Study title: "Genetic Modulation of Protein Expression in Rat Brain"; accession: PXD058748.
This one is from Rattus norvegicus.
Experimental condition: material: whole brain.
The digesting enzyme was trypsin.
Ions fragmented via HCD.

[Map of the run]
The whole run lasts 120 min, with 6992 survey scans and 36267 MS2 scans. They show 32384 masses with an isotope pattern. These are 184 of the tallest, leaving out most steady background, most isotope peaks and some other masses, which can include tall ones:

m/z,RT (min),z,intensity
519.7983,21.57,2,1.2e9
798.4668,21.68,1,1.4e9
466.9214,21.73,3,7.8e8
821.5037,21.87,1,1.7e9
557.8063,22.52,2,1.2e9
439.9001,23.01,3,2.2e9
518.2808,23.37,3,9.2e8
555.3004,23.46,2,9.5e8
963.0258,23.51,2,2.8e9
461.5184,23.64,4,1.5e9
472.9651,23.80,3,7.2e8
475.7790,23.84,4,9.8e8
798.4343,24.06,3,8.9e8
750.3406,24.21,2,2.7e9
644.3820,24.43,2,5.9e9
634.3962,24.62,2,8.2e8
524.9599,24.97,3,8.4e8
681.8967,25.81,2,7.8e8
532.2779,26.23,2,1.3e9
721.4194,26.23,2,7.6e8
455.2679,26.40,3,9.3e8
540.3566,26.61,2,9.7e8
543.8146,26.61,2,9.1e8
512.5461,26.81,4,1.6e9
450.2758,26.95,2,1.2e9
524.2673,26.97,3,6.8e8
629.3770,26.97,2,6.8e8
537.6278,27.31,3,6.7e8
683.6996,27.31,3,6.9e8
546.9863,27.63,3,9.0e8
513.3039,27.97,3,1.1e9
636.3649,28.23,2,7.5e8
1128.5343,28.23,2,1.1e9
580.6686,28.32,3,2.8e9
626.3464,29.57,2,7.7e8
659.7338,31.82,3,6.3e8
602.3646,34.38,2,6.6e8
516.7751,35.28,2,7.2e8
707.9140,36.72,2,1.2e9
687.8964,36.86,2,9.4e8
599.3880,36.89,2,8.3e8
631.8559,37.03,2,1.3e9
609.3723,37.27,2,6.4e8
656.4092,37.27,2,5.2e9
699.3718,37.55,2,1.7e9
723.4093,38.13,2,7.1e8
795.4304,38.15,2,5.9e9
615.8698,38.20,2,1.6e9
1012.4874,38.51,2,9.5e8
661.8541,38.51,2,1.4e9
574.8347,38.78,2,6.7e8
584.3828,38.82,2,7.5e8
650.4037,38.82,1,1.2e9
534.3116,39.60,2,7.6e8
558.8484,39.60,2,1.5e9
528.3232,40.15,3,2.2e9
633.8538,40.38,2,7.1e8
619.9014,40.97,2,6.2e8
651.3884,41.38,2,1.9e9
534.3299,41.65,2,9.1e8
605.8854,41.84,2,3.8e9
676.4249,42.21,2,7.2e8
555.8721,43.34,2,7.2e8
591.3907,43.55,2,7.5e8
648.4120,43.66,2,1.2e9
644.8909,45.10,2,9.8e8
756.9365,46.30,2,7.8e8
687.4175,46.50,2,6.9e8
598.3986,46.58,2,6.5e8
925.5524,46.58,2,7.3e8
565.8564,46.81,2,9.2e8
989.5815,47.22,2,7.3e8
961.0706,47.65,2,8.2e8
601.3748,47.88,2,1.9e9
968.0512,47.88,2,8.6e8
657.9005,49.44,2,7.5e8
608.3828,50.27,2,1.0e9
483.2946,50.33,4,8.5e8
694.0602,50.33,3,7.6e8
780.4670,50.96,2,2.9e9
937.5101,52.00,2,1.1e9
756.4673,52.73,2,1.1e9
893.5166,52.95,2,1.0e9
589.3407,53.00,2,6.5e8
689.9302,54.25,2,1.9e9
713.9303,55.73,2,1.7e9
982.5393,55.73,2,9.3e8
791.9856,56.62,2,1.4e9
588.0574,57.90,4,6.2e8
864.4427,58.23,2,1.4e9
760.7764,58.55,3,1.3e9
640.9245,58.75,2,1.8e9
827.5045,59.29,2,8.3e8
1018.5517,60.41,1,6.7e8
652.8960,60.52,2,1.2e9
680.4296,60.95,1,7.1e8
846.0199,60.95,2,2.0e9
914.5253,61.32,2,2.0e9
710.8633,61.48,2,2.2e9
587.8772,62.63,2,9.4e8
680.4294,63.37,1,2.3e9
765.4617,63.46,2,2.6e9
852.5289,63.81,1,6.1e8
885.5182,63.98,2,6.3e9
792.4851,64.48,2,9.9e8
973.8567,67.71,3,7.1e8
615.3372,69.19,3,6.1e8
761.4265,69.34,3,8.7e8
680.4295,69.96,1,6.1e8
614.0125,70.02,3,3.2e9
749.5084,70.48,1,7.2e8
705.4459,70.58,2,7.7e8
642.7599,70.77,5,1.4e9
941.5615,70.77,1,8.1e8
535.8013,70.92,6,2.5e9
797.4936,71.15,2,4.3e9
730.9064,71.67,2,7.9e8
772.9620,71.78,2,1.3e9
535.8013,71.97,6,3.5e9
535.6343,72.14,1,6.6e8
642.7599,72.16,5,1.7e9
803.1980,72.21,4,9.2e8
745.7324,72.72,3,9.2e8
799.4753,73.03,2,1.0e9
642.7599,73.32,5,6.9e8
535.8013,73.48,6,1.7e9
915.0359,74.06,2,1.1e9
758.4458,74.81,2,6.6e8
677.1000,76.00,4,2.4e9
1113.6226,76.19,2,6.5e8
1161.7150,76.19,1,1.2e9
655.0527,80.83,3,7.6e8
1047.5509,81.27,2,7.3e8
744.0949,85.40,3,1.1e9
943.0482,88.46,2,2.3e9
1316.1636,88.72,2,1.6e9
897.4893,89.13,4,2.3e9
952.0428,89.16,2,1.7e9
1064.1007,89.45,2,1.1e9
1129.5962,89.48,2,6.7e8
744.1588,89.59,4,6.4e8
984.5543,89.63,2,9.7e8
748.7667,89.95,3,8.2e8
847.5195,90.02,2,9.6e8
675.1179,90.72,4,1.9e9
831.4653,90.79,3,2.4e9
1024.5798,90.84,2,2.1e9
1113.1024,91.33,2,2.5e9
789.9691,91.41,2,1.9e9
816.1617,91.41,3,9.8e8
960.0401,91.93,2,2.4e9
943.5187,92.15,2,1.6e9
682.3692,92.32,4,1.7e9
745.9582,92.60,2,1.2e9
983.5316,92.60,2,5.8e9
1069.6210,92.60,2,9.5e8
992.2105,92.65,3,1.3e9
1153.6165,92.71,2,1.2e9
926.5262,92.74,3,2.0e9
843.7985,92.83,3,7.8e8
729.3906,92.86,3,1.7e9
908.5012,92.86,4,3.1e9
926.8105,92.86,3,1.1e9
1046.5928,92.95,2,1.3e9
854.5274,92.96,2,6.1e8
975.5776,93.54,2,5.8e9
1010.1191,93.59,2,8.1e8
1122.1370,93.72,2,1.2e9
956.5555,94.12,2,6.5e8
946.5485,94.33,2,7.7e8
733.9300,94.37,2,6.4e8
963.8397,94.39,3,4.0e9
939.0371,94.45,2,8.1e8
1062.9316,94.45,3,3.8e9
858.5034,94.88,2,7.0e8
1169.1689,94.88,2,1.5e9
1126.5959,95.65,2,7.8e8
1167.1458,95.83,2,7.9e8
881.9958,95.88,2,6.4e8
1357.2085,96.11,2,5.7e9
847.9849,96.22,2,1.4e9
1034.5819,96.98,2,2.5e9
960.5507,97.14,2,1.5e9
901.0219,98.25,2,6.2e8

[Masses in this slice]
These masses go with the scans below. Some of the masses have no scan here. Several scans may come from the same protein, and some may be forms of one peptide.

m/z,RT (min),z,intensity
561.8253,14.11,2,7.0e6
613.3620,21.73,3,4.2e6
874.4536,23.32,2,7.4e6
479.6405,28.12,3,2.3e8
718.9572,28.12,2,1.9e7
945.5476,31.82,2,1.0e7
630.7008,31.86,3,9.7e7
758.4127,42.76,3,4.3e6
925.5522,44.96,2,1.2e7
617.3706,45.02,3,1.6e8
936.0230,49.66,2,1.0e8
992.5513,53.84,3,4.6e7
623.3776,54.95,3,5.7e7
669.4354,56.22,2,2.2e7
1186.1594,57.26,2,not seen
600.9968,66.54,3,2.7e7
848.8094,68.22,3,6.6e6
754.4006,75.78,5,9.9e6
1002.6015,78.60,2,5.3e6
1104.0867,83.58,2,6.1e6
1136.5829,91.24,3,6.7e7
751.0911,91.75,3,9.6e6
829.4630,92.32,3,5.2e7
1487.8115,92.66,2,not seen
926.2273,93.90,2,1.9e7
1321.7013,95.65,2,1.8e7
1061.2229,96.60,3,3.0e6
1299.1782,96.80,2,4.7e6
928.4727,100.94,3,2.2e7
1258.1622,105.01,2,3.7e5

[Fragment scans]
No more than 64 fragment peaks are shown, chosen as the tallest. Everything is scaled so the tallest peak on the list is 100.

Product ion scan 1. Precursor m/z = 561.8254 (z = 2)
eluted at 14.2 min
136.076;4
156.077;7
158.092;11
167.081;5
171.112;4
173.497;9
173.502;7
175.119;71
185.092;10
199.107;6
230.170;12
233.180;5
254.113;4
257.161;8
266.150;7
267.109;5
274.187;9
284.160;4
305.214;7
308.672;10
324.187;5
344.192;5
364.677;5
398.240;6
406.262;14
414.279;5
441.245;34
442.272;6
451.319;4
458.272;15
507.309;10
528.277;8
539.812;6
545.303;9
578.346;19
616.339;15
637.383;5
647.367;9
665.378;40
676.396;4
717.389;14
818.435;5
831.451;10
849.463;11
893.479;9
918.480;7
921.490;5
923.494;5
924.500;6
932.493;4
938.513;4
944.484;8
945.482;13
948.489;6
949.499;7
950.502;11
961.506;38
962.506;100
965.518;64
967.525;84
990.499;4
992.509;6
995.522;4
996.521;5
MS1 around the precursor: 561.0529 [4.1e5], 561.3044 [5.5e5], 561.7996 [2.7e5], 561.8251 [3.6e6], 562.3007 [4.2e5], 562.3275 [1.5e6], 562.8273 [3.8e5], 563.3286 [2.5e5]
Fragment annotation:
m/z 158.092: y1-NH3
m/z 175.119: y1
m/z 257.161: y2-NH3
m/z 266.150: internal PSV-H2O
m/z 274.187: y2
m/z 284.160: internal PSV
m/z 305.214: cleaved tag
m/z 308.672: y6^2
m/z 344.192: y3-NH3
m/z 406.262: b1
m/z 441.245: y4-NH3
m/z 458.272: y4
m/z 507.309: b2
m/z 528.277: y5-NH3
m/z 545.303: y5
m/z 578.346: b3
m/z 616.339: y6
m/z 637.383: a4
m/z 647.367: b4-H2O
m/z 665.378: b4
m/z 717.389: y7
m/z 831.451: b6-H2O
m/z 849.463: b6
Sequences that fit:
#1 [+304.2071]-TTASPSVR (0.99)

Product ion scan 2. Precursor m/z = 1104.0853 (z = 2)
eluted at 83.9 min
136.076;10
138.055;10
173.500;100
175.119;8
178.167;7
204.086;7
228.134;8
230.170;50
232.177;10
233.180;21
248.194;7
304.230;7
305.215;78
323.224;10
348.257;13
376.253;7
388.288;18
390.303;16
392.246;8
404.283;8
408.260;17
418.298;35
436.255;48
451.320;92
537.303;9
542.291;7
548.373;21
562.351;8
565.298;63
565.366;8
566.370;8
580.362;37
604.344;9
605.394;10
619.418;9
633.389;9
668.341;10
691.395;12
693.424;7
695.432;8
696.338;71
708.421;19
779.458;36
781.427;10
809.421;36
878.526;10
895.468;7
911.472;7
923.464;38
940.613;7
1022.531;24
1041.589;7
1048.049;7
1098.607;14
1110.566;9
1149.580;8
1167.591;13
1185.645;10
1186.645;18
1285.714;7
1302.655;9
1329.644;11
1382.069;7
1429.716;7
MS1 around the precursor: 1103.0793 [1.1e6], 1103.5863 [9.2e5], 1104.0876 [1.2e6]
Fragment annotation:
m/z 136.076: imm. Y
m/z 228.134: internal IN
m/z 305.215: cleaved tag
m/z 408.260: a1
m/z 436.255: b1
m/z 451.320: y1
m/z 537.303: a2
m/z 562.351: y2-H2O
m/z 565.298: b2
m/z 580.362: y2
m/z 668.341: a3
m/z 691.395: y3-NH3
m/z 696.338: b3
m/z 708.421: y3
m/z 779.458: y4
m/z 781.427: a4
m/z 809.421: b4
m/z 878.526: y5
m/z 895.468: a5
m/z 923.464: b5
m/z 1022.531: b6
m/z 1041.589: y6
m/z 1098.607: y7
m/z 1185.645: y8
m/z 1329.644: b9
Sequences that fit:
#1 [+304.2071]-MEMINVSGYVAQEK[+304.2071] (0.99)

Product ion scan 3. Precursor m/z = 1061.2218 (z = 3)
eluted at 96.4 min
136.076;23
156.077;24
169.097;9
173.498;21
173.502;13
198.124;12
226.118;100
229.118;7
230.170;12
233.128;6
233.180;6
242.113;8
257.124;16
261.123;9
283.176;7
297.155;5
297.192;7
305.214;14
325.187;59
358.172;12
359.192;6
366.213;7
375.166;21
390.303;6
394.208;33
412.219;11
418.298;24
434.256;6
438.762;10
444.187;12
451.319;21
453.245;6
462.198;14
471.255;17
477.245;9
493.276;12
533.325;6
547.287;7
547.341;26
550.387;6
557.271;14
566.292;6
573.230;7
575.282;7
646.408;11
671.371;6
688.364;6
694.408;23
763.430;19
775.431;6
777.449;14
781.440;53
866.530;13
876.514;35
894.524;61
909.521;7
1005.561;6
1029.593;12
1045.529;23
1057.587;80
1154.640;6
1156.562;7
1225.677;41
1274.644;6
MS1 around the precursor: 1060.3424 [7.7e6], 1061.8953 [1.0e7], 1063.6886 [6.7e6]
Fragment annotation:
m/z 305.214: cleaved tag
m/z 434.256: b1
m/z 451.319: y1
m/z 533.325: b2
m/z 550.387: y2
m/z 646.408: b3
m/z 777.449: b4
m/z 876.514: b5
m/z 909.521: y5
m/z 1005.561: b6
Sequences that fit:
#1 [+304.2071]-EVLMVEVENVAHEDFQVTEEVK[+304.2071] (0.90)

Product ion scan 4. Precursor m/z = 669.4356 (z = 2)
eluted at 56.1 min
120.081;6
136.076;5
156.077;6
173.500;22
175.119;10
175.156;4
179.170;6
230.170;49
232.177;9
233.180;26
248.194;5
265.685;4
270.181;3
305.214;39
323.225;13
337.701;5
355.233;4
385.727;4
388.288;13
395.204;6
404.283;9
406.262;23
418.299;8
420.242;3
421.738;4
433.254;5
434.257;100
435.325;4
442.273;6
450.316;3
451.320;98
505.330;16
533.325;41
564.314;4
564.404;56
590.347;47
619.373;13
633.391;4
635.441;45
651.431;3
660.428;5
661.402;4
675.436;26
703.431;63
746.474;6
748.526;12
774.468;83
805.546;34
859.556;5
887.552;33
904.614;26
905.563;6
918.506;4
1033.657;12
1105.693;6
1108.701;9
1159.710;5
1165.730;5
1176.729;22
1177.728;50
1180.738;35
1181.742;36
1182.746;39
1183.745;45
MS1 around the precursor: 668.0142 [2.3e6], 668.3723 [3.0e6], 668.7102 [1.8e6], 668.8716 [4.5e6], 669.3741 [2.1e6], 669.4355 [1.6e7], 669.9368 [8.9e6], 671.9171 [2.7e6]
Fragment annotation:
m/z 270.181: internal VGL
m/z 305.214: cleaved tag
m/z 355.233: internal GLAL
m/z 406.262: a1
m/z 434.257: b1
m/z 451.320: y1
m/z 505.330: a2
m/z 533.325: b2
m/z 564.404: y2
m/z 590.347: b3
m/z 635.441: y3
m/z 660.428: prec-H2O^2
m/z 675.436: a4
m/z 703.431: b4
m/z 746.474: a5
m/z 748.526: y4
m/z 774.468: b5
m/z 805.546: y5
m/z 859.556: a6
m/z 887.552: b6
m/z 904.614: y6
Sequences that fit:
#1 [+304.2071]-EVGLALK[+304.2071] (0.90)

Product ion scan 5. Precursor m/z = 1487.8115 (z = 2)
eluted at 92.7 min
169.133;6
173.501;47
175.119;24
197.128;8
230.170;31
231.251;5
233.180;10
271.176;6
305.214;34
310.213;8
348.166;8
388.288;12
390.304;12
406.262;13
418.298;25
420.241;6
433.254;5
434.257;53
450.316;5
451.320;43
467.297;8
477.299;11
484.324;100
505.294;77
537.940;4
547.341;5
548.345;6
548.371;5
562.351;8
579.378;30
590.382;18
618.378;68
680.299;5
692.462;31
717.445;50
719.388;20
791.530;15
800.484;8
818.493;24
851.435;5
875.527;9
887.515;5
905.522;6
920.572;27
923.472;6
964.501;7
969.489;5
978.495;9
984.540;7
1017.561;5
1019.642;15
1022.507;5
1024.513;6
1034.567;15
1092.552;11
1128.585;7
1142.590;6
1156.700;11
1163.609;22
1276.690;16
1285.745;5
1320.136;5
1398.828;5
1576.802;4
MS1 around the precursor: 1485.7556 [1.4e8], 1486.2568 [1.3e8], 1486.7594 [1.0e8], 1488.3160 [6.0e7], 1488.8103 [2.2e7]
Fragment annotation:
m/z 305.214: cleaved tag
m/z 406.262: a1
m/z 434.257: b1
m/z 451.320: y1
m/z 477.299: a2
m/z 505.294: b2
m/z 562.351: y2-NH3
m/z 579.378: y2
m/z 590.382: a3
m/z 618.378: b3
m/z 692.462: y3
m/z 717.445: b4
m/z 791.530: y4
m/z 800.484: b5-H2O
m/z 818.493: b5
m/z 887.515: b6-H2O
m/z 905.522: b6
m/z 920.572: y5
m/z 969.489: b15-H2O^2
m/z 978.495: b15^2
m/z 1019.642: y6
m/z 1034.567: b7
m/z 1092.552: b17^2
m/z 1156.700: y7
m/z 1163.609: b8
m/z 1276.690: b9
m/z 1285.745: y8
m/z 1398.828: y9
m/z 1576.802: b12
Sequences that fit:
#1 [+304.2071]-EAIVTSEELGQDLEHVEVLQK[+304.2071] (0.99)

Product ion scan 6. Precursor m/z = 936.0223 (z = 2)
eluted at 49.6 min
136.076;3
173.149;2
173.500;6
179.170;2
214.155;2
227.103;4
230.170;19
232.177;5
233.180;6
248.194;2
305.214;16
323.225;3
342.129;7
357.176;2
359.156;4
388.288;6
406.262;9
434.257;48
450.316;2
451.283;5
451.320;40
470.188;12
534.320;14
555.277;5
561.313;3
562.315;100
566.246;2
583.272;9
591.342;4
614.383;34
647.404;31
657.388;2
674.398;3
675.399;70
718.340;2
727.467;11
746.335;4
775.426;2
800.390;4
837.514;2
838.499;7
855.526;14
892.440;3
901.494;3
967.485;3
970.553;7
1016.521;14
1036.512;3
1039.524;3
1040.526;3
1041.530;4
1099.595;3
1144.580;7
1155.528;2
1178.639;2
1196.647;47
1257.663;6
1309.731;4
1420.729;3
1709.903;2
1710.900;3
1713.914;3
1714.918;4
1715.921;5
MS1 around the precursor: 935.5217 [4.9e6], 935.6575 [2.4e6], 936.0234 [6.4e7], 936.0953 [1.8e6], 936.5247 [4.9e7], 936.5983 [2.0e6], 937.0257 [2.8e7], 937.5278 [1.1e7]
Fragment annotation:
m/z 136.076: imm. Y
m/z 227.103: internal PE
m/z 305.214: cleaved tag
m/z 342.129: internal PED
m/z 357.176: internal DQL
m/z 406.262: a1
m/z 434.257: b1
m/z 451.320: y1
m/z 470.188: internal PEDQ
m/z 534.320: a2
m/z 562.315: b2
m/z 583.272: internal PEDQL
m/z 614.383: y2
m/z 647.404: a3
m/z 657.388: b3-H2O
m/z 675.399: b3
m/z 727.467: y3
m/z 746.335: internal PEDQLY
m/z 837.514: y4-H2O
m/z 838.499: y4-NH3
m/z 855.526: y4
m/z 901.494: b5
m/z 970.553: y5
m/z 1016.521: b6
m/z 1099.595: y6
m/z 1144.580: b7
m/z 1178.639: y7-H2O
m/z 1196.647: y7
m/z 1257.663: b8
m/z 1309.731: y8
m/z 1420.729: b9
Sequences that fit:
#1 [+304.2071]-EQIPEDQLYK[+304.2071] (0.99)

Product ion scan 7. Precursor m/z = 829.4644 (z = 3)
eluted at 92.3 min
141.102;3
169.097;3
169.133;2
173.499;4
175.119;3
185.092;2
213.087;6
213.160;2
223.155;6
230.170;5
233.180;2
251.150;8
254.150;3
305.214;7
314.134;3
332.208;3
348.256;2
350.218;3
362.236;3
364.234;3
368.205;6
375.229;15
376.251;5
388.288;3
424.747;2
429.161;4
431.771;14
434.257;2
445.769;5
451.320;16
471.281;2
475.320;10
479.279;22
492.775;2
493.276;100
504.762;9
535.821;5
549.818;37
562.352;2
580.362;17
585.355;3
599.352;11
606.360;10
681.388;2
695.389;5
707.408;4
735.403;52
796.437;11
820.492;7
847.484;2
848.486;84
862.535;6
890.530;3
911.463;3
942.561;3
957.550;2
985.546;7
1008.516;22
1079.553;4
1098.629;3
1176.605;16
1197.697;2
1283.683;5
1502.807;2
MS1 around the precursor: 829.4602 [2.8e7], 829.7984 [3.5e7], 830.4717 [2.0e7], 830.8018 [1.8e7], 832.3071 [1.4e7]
Fragment annotation:
m/z 141.102: internal PA-CO
m/z 169.097: internal PA
m/z 185.092: internal PD-CO
m/z 213.087: internal PD
m/z 213.160: internal LV
m/z 223.155: internal LH-CO
m/z 251.150: internal LH
m/z 305.214: cleaved tag
m/z 314.134: internal PDT
m/z 350.218: internal HLV
m/z 362.236: b1
m/z 364.234: internal LHL
m/z 429.161: internal PDTD
m/z 451.320: y1
m/z 475.320: b2
m/z 493.276: b6^2
m/z 504.762: y6^2
m/z 549.818: b7^2
m/z 562.352: y2-H2O
m/z 580.362: y2
m/z 599.352: b8^2
m/z 606.360: b3
m/z 695.389: y3
m/z 707.408: a4
m/z 735.403: b4
m/z 796.437: y4
m/z 820.492: a5
m/z 848.486: b5
m/z 911.463: y5
m/z 957.550: a6
m/z 985.546: b6
m/z 1008.516: y6
m/z 1079.553: y7
m/z 1098.629: b7
m/z 1176.605: y8
m/z 1197.697: b8
Sequences that fit:
#1 [+304.2071]-GLMELHLVLPAPDTDEK[+304.2071] (0.99)

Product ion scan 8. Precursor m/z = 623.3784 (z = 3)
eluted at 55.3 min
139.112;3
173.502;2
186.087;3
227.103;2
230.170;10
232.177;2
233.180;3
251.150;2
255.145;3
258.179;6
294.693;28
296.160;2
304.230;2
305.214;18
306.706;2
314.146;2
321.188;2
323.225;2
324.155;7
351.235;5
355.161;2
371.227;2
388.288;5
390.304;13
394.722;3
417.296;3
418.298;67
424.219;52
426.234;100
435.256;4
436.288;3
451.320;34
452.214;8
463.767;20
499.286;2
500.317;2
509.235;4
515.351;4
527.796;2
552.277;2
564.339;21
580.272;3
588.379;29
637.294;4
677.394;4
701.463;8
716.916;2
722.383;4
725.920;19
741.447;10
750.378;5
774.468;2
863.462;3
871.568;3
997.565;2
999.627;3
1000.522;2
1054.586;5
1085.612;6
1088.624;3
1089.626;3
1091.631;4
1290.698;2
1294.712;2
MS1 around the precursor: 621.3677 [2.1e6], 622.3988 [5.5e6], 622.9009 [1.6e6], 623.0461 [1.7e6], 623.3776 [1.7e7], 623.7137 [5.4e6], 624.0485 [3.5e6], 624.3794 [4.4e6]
Fragment annotation:
m/z 186.087: internal QG
m/z 227.103: internal PE
m/z 251.150: internal LH
m/z 294.693: y2^2
m/z 305.214: cleaved tag
m/z 314.146: internal QGAG
m/z 324.155: internal PPE
m/z 351.235: y3^2
m/z 355.161: internal PEQ
m/z 390.304: a1
m/z 418.298: b1
m/z 436.288: y5^2
m/z 451.320: y1
m/z 452.214: internal PPEQ
m/z 500.317: y7^2
m/z 509.235: internal PPEQG
m/z 515.351: b2
m/z 580.272: internal PPEQGA
m/z 588.379: y2
m/z 677.394: y10^2
m/z 701.463: y3
m/z 716.916: y11-H2O^2
m/z 725.920: y11^2
m/z 741.447: b4
m/z 871.568: y5
m/z 997.565: b7
m/z 999.627: y7
m/z 1054.586: b8
Sequences that fit:
#1 [+304.2071]-LPPEQGAGLLHK[+304.2071] (0.99)

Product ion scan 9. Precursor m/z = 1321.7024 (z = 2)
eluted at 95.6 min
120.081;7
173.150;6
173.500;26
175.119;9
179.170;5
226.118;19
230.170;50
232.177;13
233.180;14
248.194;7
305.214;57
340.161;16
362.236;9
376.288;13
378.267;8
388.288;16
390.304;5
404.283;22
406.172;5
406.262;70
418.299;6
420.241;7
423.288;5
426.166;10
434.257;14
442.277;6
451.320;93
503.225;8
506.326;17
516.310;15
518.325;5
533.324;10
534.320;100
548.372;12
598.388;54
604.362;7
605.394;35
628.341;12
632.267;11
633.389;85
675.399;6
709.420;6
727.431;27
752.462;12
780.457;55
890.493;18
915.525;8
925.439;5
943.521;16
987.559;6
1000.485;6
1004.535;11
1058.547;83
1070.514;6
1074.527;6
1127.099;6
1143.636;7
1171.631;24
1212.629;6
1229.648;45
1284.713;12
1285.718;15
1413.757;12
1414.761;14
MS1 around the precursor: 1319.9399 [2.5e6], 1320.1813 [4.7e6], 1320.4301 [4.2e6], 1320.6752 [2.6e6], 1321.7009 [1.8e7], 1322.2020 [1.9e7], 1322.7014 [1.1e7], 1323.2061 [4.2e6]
Fragment annotation:
m/z 120.081: imm. F
m/z 226.118: internal PQ
m/z 305.214: cleaved tag
m/z 340.161: internal PQN
m/z 378.267: a1
m/z 406.172: internal QNY
m/z 406.262: b1
m/z 426.166: internal FYD
m/z 451.320: y1
m/z 503.225: internal PQNY
m/z 506.326: a2
m/z 516.310: b2-H2O
m/z 534.320: b2
m/z 598.388: y2
m/z 605.394: a3
m/z 632.267: internal PQNYE
m/z 633.389: b3
m/z 709.420: y3-H2O
m/z 727.431: y3
m/z 752.462: a4
m/z 780.457: b4
m/z 890.493: y4
m/z 915.525: a5
m/z 943.521: b5
m/z 1004.535: y5
m/z 1058.547: b6
m/z 1143.636: a7
m/z 1171.631: b7
m/z 1212.629: y7-NH3
m/z 1229.648: y7
m/z 1284.713: b8
m/z 1285.718: b8 isotope
m/z 1413.757: b9
m/z 1414.761: b9 isotope
Sequences that fit:
#1 [+304.2071]-TQVFYDILEPQNYEFK[+304.2071] (0.99)

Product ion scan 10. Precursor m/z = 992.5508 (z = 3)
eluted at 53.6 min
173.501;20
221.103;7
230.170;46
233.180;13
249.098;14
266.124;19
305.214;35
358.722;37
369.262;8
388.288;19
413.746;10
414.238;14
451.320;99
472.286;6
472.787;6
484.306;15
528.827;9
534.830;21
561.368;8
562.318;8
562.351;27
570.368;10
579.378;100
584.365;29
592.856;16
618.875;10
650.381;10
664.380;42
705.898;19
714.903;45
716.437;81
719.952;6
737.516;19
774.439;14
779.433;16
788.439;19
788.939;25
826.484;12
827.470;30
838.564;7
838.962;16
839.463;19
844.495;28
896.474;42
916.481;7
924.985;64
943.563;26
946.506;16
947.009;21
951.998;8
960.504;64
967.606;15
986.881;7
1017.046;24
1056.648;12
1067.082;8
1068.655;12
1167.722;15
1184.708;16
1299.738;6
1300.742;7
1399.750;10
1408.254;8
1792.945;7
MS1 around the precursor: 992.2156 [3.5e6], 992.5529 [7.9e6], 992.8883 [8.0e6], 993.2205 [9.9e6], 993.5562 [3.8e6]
Fragment annotation:
m/z 266.124: internal QH
m/z 305.214: cleaved tag
m/z 358.722: y3^2
m/z 369.262: b1^2
m/z 414.238: y4-NH3^2
m/z 451.320: y1
m/z 472.286: y5^2
m/z 472.787: y5^2 isotope
m/z 484.306: b3^2
m/z 528.827: y6^2
m/z 534.830: b4^2
m/z 561.368: y2-H2O
m/z 562.351: y2-NH3
m/z 579.378: y2
m/z 584.365: b5^2
m/z 592.856: y8^2
m/z 664.380: b6^2
m/z 705.898: b7-H2O^2
m/z 714.903: b7^2
m/z 716.437: y3
m/z 737.516: b1
m/z 779.433: b8-H2O^2
m/z 788.439: b8^2
m/z 788.939: b8^2 isotope
m/z 826.484: y4-H2O
m/z 827.470: y4-NH3
m/z 838.564: b2
m/z 838.962: b9^2
m/z 839.463: b9^2 isotope
m/z 844.495: y4
m/z 896.474: b10^2
m/z 916.481: b11-NH3^2
m/z 924.985: b11^2
m/z 943.563: y5
m/z 951.998: b12-NH3^2
m/z 960.504: b12^2
m/z 967.606: b3
m/z 986.881: prec-NH3^3
m/z 1017.046: b13^2
m/z 1056.648: y6
m/z 1068.655: b4
m/z 1167.722: b5
m/z 1184.708: y8
m/z 1299.738: y9
m/z 1300.742: y9 isotope
Sequences that fit:
#1 [+304.2071]-K[+304.2071]TETVC[+57.0215]TFTDGALVQHQK[+304.2071] (0.99)

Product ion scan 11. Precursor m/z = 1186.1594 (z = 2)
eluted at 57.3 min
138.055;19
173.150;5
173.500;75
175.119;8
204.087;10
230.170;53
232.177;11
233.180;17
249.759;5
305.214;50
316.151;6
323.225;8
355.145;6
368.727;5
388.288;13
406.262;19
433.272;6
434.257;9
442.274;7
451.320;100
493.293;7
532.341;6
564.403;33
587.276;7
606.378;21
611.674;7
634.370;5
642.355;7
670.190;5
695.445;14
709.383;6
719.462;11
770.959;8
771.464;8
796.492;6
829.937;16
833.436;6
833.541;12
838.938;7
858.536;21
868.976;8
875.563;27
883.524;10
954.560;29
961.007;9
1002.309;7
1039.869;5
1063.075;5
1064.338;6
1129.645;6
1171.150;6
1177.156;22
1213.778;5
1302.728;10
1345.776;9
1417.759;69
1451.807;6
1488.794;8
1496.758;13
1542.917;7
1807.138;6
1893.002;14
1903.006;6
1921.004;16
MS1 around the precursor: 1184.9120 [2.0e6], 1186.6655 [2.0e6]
Fragment annotation:
m/z 305.214: cleaved tag
m/z 406.262: b1
m/z 451.320: y1
m/z 493.293: b2
m/z 564.403: y2
m/z 606.378: b3
m/z 695.445: y3
m/z 709.383: b11^2
m/z 719.462: b4
m/z 796.492: y4
m/z 829.937: b14-H2O^2
m/z 838.938: b14^2
m/z 858.536: b5-NH3
m/z 875.563: b5
m/z 883.524: y5
m/z 954.560: y6
m/z 961.007: b16^2
m/z 1177.156: prec-H2O^2
m/z 1302.728: b10
m/z 1417.759: b11
m/z 1488.794: b12
m/z 1496.758: y12
m/z 1893.002: a16
m/z 1903.006: b16-H2O
m/z 1921.004: b16
Sequences that fit:
#1 [+304.2071]-TSILRPGGSEDASTMLK[+304.2071] (0.99)

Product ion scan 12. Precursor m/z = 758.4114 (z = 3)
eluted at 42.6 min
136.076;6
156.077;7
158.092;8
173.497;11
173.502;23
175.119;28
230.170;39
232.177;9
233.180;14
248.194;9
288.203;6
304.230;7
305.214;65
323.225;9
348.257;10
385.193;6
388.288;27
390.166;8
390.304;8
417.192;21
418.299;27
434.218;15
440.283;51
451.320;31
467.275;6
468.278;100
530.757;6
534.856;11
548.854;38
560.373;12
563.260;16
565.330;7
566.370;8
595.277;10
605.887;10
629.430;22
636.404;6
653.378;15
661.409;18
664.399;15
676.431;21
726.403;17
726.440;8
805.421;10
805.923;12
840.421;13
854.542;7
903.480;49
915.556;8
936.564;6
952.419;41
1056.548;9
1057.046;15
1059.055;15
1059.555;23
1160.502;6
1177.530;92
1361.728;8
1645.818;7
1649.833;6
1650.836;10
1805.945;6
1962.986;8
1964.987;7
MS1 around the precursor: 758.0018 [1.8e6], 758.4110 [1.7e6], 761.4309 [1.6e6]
Fragment annotation:
m/z 136.076: imm. Y
m/z 158.092: y1-NH3
m/z 175.119: y1
m/z 305.214: cleaved tag
m/z 390.166: internal PYE
m/z 417.192: y3-NH3
m/z 434.218: y3
m/z 440.283: a1
m/z 468.278: b1
m/z 548.854: b4^2
m/z 563.260: y4
m/z 565.330: b2
m/z 629.430: internal PVK[+304.2071]
m/z 636.404: a3
m/z 661.409: b6^2
m/z 664.399: b3
m/z 805.421: y10^2
m/z 805.923: y10^2 isotope
m/z 854.542: internal PVK[+304.2071]PQ
m/z 903.480: y12^2
m/z 952.419: y7
m/z 1160.502: y9-NH3
m/z 1177.530: y9
m/z 1805.945: y12
Sequences that fit:
#1 [+304.2071]-YPVK[+304.2071]PQPYEEQMR (0.99)

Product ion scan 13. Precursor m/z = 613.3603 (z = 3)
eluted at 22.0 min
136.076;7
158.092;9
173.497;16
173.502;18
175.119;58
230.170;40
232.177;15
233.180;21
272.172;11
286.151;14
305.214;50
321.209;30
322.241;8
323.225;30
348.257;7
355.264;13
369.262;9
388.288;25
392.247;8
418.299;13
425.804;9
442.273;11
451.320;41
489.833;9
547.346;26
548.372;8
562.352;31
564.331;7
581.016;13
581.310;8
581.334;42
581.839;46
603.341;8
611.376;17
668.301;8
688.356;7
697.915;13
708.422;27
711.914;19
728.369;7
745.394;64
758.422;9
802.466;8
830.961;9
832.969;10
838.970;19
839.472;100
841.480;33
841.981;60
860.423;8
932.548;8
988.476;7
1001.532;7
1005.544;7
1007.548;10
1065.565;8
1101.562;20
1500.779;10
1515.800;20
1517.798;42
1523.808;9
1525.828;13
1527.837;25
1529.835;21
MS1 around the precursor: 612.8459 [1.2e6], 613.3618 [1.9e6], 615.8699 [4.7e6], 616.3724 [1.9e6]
Fragment annotation:
m/z 158.092: y1-NH3
m/z 175.119: y1
m/z 286.151: y2-NH3
m/z 305.214: cleaved tag
m/z 369.262: b1^2
m/z 425.804: b2^2
m/z 489.833: b3^2
m/z 547.346: b4^2
m/z 611.376: b5^2
m/z 711.914: b7^2
m/z 728.369: y6-NH3
m/z 745.394: y6
m/z 860.423: y7
m/z 988.476: y8
m/z 1101.562: y9
Sequences that fit:
#1 [+304.2071]-K[+304.2071]LQDQSNIQR (0.99)

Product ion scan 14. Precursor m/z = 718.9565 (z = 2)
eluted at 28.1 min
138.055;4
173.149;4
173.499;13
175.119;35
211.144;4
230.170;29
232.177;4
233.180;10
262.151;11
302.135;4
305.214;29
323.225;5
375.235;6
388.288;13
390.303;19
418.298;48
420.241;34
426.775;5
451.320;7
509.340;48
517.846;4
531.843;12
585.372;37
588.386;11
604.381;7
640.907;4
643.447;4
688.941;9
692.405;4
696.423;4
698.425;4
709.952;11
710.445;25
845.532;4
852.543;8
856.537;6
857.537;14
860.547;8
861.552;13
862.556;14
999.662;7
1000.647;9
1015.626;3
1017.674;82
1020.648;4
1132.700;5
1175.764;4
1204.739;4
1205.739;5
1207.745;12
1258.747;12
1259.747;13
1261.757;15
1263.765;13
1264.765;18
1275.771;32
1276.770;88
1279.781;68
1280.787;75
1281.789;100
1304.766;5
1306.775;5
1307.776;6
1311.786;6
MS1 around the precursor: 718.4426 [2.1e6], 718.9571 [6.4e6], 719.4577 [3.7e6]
Fragment annotation:
m/z 175.119: y1
m/z 262.151: y2
m/z 305.214: cleaved tag
m/z 375.235: y3
m/z 420.241: b1
m/z 509.340: y6^2
m/z 531.843: b4^2
m/z 585.372: y5
m/z 588.386: b5^2
m/z 643.447: internal K[+304.2071]PL
m/z 709.952: prec-H2O^2
m/z 710.445: prec-NH3^2
m/z 852.543: b2
m/z 999.662: y6-H2O
m/z 1000.647: y6-NH3
m/z 1017.674: y6
m/z 1175.764: b5
Sequences that fit:
#1 [+304.2071]-DK[+304.2071]PLISR (0.95)

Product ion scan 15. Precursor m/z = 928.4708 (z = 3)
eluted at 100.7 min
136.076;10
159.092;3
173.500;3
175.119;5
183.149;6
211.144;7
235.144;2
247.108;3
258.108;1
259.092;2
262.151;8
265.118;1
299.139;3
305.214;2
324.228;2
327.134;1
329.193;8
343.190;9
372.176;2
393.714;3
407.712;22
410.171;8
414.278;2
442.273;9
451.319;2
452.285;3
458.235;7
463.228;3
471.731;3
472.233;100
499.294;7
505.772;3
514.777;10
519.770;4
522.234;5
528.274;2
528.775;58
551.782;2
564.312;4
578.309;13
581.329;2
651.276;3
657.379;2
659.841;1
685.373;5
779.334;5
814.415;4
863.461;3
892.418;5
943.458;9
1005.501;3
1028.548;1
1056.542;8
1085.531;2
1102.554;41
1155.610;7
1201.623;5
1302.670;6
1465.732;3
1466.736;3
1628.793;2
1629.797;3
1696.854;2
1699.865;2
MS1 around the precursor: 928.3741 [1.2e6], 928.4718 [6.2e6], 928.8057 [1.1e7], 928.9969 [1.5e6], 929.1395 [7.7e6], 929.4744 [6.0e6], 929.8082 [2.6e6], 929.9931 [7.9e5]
Fragment annotation:
m/z 136.076: imm. Y
m/z 159.092: imm. W
m/z 175.119: y1
m/z 183.149: internal PL-CO
m/z 211.144: internal PL
m/z 247.108: internal YT-H2O
m/z 258.108: internal QE
m/z 259.092: internal EE
m/z 262.151: y2
m/z 265.118: internal YT
m/z 299.139: internal YY-CO
m/z 305.214: cleaved tag
m/z 324.228: internal PLI
m/z 327.134: internal YY
m/z 343.190: b3^2
m/z 372.176: internal EEL
m/z 407.712: b4^2
m/z 414.278: a1
m/z 442.273: b1
m/z 452.285: internal PLIQ
m/z 463.228: b5-H2O^2
m/z 472.233: b5^2
m/z 499.294: b2
m/z 519.770: b6-H2O^2
m/z 522.234: y4
m/z 528.775: b6^2
m/z 551.782: y9^2
m/z 578.309: b7^2
m/z 581.329: internal PLIQE
m/z 651.276: y5
m/z 657.379: a3
m/z 659.841: b8^2
m/z 685.373: b3
m/z 779.334: y6
m/z 814.415: b4
m/z 892.418: y7
m/z 943.458: b5
m/z 1005.501: y8
m/z 1028.548: a6
m/z 1056.542: b6
m/z 1085.531: y9-NH3
m/z 1102.554: y9
m/z 1155.610: b7
m/z 1201.623: y10
m/z 1302.670: y11
m/z 1465.732: y12
m/z 1466.736: y12 isotope
m/z 1628.793: y13
m/z 1629.797: y13 isotope
Sequences that fit:
#1 [+304.2071]-HGWEELVYYTVPLIQEMESR (0.99)

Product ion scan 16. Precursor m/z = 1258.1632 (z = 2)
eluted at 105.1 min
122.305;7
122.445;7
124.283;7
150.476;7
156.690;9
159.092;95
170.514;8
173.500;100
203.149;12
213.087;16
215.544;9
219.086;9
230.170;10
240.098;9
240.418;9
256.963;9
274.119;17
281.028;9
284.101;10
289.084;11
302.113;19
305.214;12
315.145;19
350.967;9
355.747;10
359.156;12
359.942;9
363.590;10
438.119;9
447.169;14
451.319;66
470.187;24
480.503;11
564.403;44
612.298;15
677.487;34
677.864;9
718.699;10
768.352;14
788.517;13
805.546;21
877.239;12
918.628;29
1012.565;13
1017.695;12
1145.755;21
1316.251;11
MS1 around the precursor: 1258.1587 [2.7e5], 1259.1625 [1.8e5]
Fragment annotation:
m/z 159.092: imm. W
m/z 213.087: internal PD
m/z 274.119: internal DW-CO
m/z 289.084: b2
m/z 302.113: internal DW
m/z 305.214: cleaved tag
m/z 315.145: internal WQ
m/z 447.169: a3
m/z 451.319: y1
m/z 470.187: internal QPDE
m/z 564.403: y2
m/z 677.487: y3
m/z 788.517: y4-NH3
m/z 805.546: y4
m/z 918.628: y5
m/z 1012.565: y15-NH3^2
m/z 1017.695: y6
m/z 1145.755: y7
Sequences that fit:
#1 [+42.0106]-MDWQPDEQGLQQVLQLLK[+304.2071] (0.90)

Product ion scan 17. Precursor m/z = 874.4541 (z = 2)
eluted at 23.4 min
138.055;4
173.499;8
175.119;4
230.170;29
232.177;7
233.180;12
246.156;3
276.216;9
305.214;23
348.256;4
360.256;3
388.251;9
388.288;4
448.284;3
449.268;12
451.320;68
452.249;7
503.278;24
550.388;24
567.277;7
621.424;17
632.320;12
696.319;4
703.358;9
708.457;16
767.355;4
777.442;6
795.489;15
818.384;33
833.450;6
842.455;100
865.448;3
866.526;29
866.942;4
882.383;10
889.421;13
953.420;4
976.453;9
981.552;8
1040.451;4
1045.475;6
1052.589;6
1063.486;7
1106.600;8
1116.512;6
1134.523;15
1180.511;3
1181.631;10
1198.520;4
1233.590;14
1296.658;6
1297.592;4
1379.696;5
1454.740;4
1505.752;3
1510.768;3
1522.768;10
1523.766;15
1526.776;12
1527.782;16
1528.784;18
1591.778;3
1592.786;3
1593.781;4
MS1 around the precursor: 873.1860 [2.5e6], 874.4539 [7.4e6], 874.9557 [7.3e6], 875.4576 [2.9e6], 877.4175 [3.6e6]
Fragment annotation:
m/z 305.214: cleaved tag
m/z 451.320: y1
m/z 452.249: b1
m/z 503.278: b2-CH4SO
m/z 550.388: y2
m/z 567.277: b2
m/z 621.424: y3
m/z 632.320: b3-CH4SO
m/z 696.319: b3
m/z 703.358: b4-CH4SO
m/z 708.457: y4
m/z 767.355: b4
m/z 795.489: y5
m/z 818.384: b5-CH4SO
m/z 842.455: prec-CH4SO^2
m/z 865.448: prec-H2O^2
m/z 866.526: y6
m/z 882.383: b5
m/z 889.421: b6-CH4SO
m/z 953.420: b6
m/z 976.453: b7-CH4SO
m/z 981.552: y7
m/z 1040.451: b7
m/z 1052.589: y8
m/z 1063.486: b8-CH4SO
m/z 1134.523: b9-CH4SO
m/z 1180.511: b9-H2O
m/z 1181.631: y9
m/z 1198.520: b9
m/z 1233.590: b10-CH4SO
m/z 1296.658: y10
m/z 1297.592: b10
Sequences that fit:
#1 [+304.2071]-M[+15.9949]DEADASSAVK[+304.2071] (0.99)

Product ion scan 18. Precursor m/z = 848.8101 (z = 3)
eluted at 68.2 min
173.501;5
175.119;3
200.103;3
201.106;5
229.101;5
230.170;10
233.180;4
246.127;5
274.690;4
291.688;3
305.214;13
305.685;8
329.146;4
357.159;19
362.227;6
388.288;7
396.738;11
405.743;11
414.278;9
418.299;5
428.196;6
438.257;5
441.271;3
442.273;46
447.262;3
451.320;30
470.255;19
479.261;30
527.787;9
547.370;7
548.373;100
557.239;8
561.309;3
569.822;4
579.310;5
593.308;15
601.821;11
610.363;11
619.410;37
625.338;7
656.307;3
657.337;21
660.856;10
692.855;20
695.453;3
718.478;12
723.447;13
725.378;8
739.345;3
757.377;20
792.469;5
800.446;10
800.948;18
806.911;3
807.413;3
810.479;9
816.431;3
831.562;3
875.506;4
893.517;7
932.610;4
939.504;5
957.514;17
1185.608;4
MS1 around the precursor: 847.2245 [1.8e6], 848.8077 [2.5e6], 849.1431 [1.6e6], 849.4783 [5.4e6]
Fragment annotation:
m/z 200.103: internal QA
m/z 201.106: internal PM-CO
m/z 229.101: internal PM
m/z 274.690: y2^2
m/z 305.214: cleaved tag
m/z 305.685: b3^2
m/z 329.146: internal QAE
m/z 357.159: internal PMQ
m/z 362.227: b4^2
m/z 396.738: b5-H2O^2
m/z 405.743: b5^2
m/z 414.278: a1
m/z 428.196: internal PMQA
m/z 442.273: b1
m/z 451.320: y1
m/z 470.255: b6-H2O^2
m/z 479.261: b6^2
m/z 527.787: b7^2
m/z 548.373: y2
m/z 557.239: internal PMQAE
m/z 593.308: b8^2
m/z 610.363: b3
m/z 619.410: y3
m/z 656.307: internal PMQAEV
m/z 657.337: b9^2
m/z 692.855: b10^2
m/z 695.453: a4
m/z 718.478: y4
m/z 723.447: b4
m/z 757.377: b11^2
m/z 792.469: b5-H2O
m/z 806.911: b12^2
m/z 807.413: b12^2 isotope
m/z 810.479: b5
m/z 831.562: y5
m/z 893.517: b6-CH4SO
m/z 932.610: y6
m/z 939.504: b6-H2O
m/z 957.514: b6
m/z 1185.608: b8
Sequences that fit:
#1 [+304.2071]-HPALSM[+15.9949]PMQAEVTLVAPK[+304.2071] (0.99)

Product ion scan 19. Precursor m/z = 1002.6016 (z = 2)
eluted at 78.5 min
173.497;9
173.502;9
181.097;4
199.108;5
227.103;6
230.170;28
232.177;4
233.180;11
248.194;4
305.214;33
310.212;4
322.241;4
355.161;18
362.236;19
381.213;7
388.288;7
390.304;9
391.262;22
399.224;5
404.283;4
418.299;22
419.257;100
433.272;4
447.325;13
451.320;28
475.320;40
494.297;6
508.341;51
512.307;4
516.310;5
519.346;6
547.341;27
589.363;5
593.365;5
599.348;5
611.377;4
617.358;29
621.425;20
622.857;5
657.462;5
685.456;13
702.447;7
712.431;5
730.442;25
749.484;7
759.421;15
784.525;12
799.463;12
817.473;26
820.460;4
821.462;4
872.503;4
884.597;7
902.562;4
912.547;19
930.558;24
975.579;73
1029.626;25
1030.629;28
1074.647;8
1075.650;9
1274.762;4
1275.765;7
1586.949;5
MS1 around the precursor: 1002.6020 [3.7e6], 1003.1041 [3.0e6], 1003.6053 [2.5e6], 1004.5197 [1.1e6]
Fragment annotation:
m/z 181.097: internal PT-H2O
m/z 199.108: internal PT
m/z 227.103: internal PE
m/z 305.214: cleaved tag
m/z 310.212: internal LVP
m/z 355.161: internal PEQ
m/z 391.262: a1
m/z 399.224: internal PTIS
m/z 419.257: b1
m/z 451.320: y1
m/z 508.341: y2
m/z 512.307: internal PTISL
m/z 516.310: b2
m/z 589.363: a3
m/z 599.348: b3-H2O
m/z 611.377: internal PTISLV
m/z 617.358: b3
m/z 621.425: y3
m/z 702.447: a4
m/z 712.431: b4-H2O
m/z 730.442: b4
m/z 749.484: y4
m/z 799.463: b5-H2O
m/z 817.473: b5
m/z 902.562: a6
m/z 912.547: b6-H2O
m/z 930.558: b6
m/z 975.579: y6
m/z 1029.626: b7
m/z 1030.629: b7 isotope
m/z 1074.647: y7
m/z 1075.650: y7 isotope
m/z 1274.762: y9
Sequences that fit:
#1 [+304.2071]-NPTISLVPEQIGK[+304.2071] (0.99)

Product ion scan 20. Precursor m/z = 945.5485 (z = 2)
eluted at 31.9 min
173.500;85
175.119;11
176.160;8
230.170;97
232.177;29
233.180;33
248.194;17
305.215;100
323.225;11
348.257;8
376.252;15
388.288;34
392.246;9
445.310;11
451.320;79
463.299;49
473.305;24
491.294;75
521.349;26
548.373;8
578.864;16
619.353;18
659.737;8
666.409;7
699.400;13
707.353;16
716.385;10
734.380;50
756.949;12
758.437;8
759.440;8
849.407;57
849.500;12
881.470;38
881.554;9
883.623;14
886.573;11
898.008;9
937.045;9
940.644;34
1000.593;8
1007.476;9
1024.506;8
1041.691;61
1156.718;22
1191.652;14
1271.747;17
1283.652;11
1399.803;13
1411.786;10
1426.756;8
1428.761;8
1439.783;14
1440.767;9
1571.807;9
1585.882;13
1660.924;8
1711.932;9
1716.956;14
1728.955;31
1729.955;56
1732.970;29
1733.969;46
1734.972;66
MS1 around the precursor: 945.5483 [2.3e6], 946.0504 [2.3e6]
Fragment annotation:
m/z 305.215: cleaved tag
m/z 451.320: y1
m/z 463.299: a1
m/z 491.294: b1
m/z 521.349: y4^2
m/z 578.864: y5^2
m/z 619.353: b2
m/z 734.380: b3
m/z 849.407: b4
m/z 883.623: y2
m/z 940.644: y3
m/z 1007.476: b6
m/z 1041.691: y4
m/z 1156.718: y5
m/z 1271.747: y6
m/z 1399.803: y7
m/z 1411.786: a7
m/z 1439.783: b7
Sequences that fit:
#1 [+304.2071]-WQDDTGK[+304.2071]K[+304.2071] (0.99)

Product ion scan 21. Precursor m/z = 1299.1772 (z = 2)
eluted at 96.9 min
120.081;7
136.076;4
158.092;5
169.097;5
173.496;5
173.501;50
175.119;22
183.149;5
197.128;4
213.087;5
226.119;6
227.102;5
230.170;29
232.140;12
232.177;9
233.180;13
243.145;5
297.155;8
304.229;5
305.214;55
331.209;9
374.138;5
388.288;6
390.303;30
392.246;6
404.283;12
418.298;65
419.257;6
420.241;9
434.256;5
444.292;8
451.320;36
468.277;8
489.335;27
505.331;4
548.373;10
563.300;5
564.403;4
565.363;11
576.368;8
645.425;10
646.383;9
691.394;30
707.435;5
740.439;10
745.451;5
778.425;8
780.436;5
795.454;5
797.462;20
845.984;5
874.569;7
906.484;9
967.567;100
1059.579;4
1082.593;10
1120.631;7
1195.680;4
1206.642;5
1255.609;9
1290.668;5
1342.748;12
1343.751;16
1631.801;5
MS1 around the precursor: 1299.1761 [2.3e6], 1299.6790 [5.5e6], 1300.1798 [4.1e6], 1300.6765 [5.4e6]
Fragment annotation:
m/z 120.081: imm. F
m/z 158.092: y1-NH3
m/z 169.097: internal PA
m/z 175.119: y1
m/z 226.119: internal GPA
m/z 232.140: y2
m/z 297.155: internal PAQ
m/z 305.214: cleaved tag
m/z 331.209: y3
m/z 390.303: a1
m/z 418.298: b1
m/z 444.292: y4
m/z 489.335: b2
m/z 548.373: a3
m/z 576.368: b3
m/z 691.394: b4
m/z 740.439: y7
m/z 778.425: b5
m/z 780.436: y8-NH3
m/z 797.462: y8
m/z 906.484: b6
m/z 967.567: y10
m/z 1082.593: y11
m/z 1195.680: y12
m/z 1255.609: b9
m/z 1290.668: prec-NH3^2
m/z 1342.748: y13
m/z 1343.751: y13 isotope
Sequences that fit:
#1 [+304.2071]-LASDSQFSDFLDGLGPAQLVGR (0.99)

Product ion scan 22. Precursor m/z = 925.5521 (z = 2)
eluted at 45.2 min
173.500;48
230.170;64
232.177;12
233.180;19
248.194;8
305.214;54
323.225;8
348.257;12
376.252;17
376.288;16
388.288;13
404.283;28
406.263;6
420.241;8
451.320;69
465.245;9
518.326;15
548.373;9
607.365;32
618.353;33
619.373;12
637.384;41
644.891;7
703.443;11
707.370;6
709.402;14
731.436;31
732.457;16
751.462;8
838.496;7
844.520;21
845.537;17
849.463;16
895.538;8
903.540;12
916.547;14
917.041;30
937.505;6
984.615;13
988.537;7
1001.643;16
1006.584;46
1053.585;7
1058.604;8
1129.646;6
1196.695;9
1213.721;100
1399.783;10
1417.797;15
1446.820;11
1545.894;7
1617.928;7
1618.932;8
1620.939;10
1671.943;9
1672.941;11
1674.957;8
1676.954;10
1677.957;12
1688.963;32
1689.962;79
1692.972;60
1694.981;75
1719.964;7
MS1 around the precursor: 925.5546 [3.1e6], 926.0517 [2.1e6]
Fragment annotation:
m/z 305.214: cleaved tag
m/z 376.288: a1
m/z 404.283: b1
m/z 451.320: y1
m/z 518.326: b2
m/z 607.365: b8^2
m/z 619.373: b3
m/z 637.384: y3
m/z 732.457: b4
m/z 845.537: b5
m/z 849.463: y5
m/z 916.547: prec-H2O^2
m/z 917.041: prec-NH3^2
m/z 984.615: b6-NH3
m/z 988.537: y6-NH3
m/z 1001.643: b6
m/z 1196.695: b8-NH3
m/z 1213.721: b8
m/z 1399.783: b10
m/z 1446.820: y10
Sequences that fit:
#1 [+304.2071]-VNTLIRPDGEK[+304.2071] (0.99)

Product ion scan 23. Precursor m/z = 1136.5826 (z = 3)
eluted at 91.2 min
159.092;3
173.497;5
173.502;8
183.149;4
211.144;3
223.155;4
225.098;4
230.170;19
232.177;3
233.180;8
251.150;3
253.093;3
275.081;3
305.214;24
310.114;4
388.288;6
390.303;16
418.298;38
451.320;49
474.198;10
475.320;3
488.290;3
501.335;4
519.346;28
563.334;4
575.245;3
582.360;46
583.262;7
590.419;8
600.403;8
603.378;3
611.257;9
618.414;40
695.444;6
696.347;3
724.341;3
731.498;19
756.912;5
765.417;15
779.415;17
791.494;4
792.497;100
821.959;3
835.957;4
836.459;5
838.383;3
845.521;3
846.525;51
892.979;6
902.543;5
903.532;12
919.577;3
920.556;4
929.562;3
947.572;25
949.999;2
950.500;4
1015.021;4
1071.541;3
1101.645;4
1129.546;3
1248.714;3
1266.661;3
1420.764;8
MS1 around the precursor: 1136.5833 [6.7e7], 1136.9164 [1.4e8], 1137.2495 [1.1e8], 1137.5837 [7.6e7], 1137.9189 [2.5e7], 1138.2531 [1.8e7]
Fragment annotation:
m/z 159.092: imm. W
m/z 183.149: internal PI-CO
m/z 211.144: internal PI
m/z 223.155: internal HI-CO
m/z 225.098: internal DH-CO
m/z 251.150: internal HI
m/z 253.093: internal DH
m/z 275.081: internal NC[+57.0215]
m/z 305.214: cleaved tag
m/z 310.114: internal GDH
m/z 390.303: a1
m/z 418.298: b1
m/z 451.320: y1
m/z 474.198: internal PGFGD
m/z 501.335: b2-H2O
m/z 519.346: b2
m/z 582.360: y2
m/z 590.419: a3
m/z 600.403: b3-H2O
m/z 611.257: internal PGFGDH
m/z 618.414: b3
m/z 695.444: y3
m/z 731.498: b4
m/z 779.415: b12^2
m/z 792.497: y4
m/z 835.957: b13^2
m/z 836.459: b13^2 isotope
m/z 846.525: b5
m/z 892.979: b14^2
m/z 903.532: y5-NH3
m/z 919.577: a6
m/z 920.556: y5
m/z 929.562: b6-H2O
m/z 947.572: b6
m/z 949.999: b15^2
m/z 950.500: b15^2 isotope
m/z 1071.541: b17^2
m/z 1101.645: b8
m/z 1248.714: b9
m/z 1266.661: y7
m/z 1420.764: b11
Sequences that fit:
#1 [+304.2071]-LTVIDTPGFGDHINNENC[+57.0215]WQPIMK[+304.2071] (0.99)

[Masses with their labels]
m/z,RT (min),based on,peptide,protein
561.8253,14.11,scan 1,[+304.2071]-TTASPSVR,Rabgap1
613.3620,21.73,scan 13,[+304.2071]-K[+304.2071]LQDQSNIQR,A1m
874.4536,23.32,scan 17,[+304.2071]-M[+15.9949]DEADASSAVK[+304.2071],Tardbp
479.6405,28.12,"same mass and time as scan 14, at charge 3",[+304.2071]-DK[+304.2071]PLISR,Atp2b3 (or a close relative)
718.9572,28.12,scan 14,[+304.2071]-DK[+304.2071]PLISR,Atp2b3 (or a close relative)
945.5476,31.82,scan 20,[+304.2071]-WQDDTGK[+304.2071]K[+304.2071],Rpl3
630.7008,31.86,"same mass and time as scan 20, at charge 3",[+304.2071]-WQDDTGK[+304.2071]K[+304.2071],Rpl3
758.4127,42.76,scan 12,[+304.2071]-YPVK[+304.2071]PQPYEEQMR,Rims2
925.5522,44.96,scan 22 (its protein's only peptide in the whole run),[+304.2071]-VNTLIRPDGEK[+304.2071],Rpl23a (rests on one peptide)
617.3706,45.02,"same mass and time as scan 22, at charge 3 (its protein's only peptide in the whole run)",[+304.2071]-VNTLIRPDGEK[+304.2071],Rpl23a (rests on one peptide)
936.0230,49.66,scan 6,[+304.2071]-EQIPEDQLYK[+304.2071],Atp2b3
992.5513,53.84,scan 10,[+304.2071]-K[+304.2071]TETVC[+57.0215]TFTDGALVQHQK[+304.2071],Fabp5
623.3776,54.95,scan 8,[+304.2071]-LPPEQGAGLLHK[+304.2071],Commd8
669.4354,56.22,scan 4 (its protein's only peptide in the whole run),[+304.2071]-EVGLALK[+304.2071],Nub1 (rests on one peptide)
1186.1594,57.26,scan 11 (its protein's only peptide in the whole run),[+304.2071]-TSILRPGGSEDASTMLK[+304.2071],Thop1 (rests on one peptide)
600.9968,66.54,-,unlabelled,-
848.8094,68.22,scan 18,[+304.2071]-HPALSM[+15.9949]PMQAEVTLVAPK[+304.2071],Igsf21
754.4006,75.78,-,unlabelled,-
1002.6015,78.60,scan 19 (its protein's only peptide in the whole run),[+304.2071]-NPTISLVPEQIGK[+304.2071],Tom1l1 (rests on one peptide)
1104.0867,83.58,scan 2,[+304.2071]-MEMINVSGYVAQEK[+304.2071],Lonp1
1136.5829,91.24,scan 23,[+304.2071]-LTVIDTPGFGDHINNENC[+57.0215]WQPIMK[+304.2071],Septin9
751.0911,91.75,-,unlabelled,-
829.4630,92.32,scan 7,[+304.2071]-GLMELHLVLPAPDTDEK[+304.2071],Gcn1
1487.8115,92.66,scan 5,[+304.2071]-EAIVTSEELGQDLEHVEVLQK[+304.2071],Sptan1
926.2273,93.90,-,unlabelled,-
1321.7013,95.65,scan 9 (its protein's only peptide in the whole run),[+304.2071]-TQVFYDILEPQNYEFK[+304.2071],Fam151b (rests on one peptide)
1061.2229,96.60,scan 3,[+304.2071]-EVLMVEVENVAHEDFQVTEEVK[+304.2071],Lonp1
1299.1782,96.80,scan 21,[+304.2071]-LASDSQFSDFLDGLGPAQLVGR,Rims2
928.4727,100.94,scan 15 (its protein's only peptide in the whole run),[+304.2071]-HGWEELVYYTVPLIQEMESR,Nipsnap2 (rests on one peptide)
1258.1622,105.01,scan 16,[+42.0106]-MDWQPDEQGLQQVLQLLK[+304.2071],Tnpo2

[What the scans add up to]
- Scans 2 and 3: 2 peptides of Lon protease homolog, mitochondrial (Lonp1, Q924S5). These scans cover residues 259-280 and 643-656 of its 950 residues.
- Scans 6 and 14: 2 peptides of Plasma membrane calcium-transporting ATPase 3 (Atp2b3, Q64568). These scans cover residues 563-572 and 917-923 of its 1258 residues. 1 of the peptides could also come from a close relative.
- Scans 12 and 21: 2 peptides of Regulating synaptic membrane exocytosis protein 2 (Rims2, Q9JIS1). These scans cover residues 342-354 and 1373-1394 of its 1555 residues.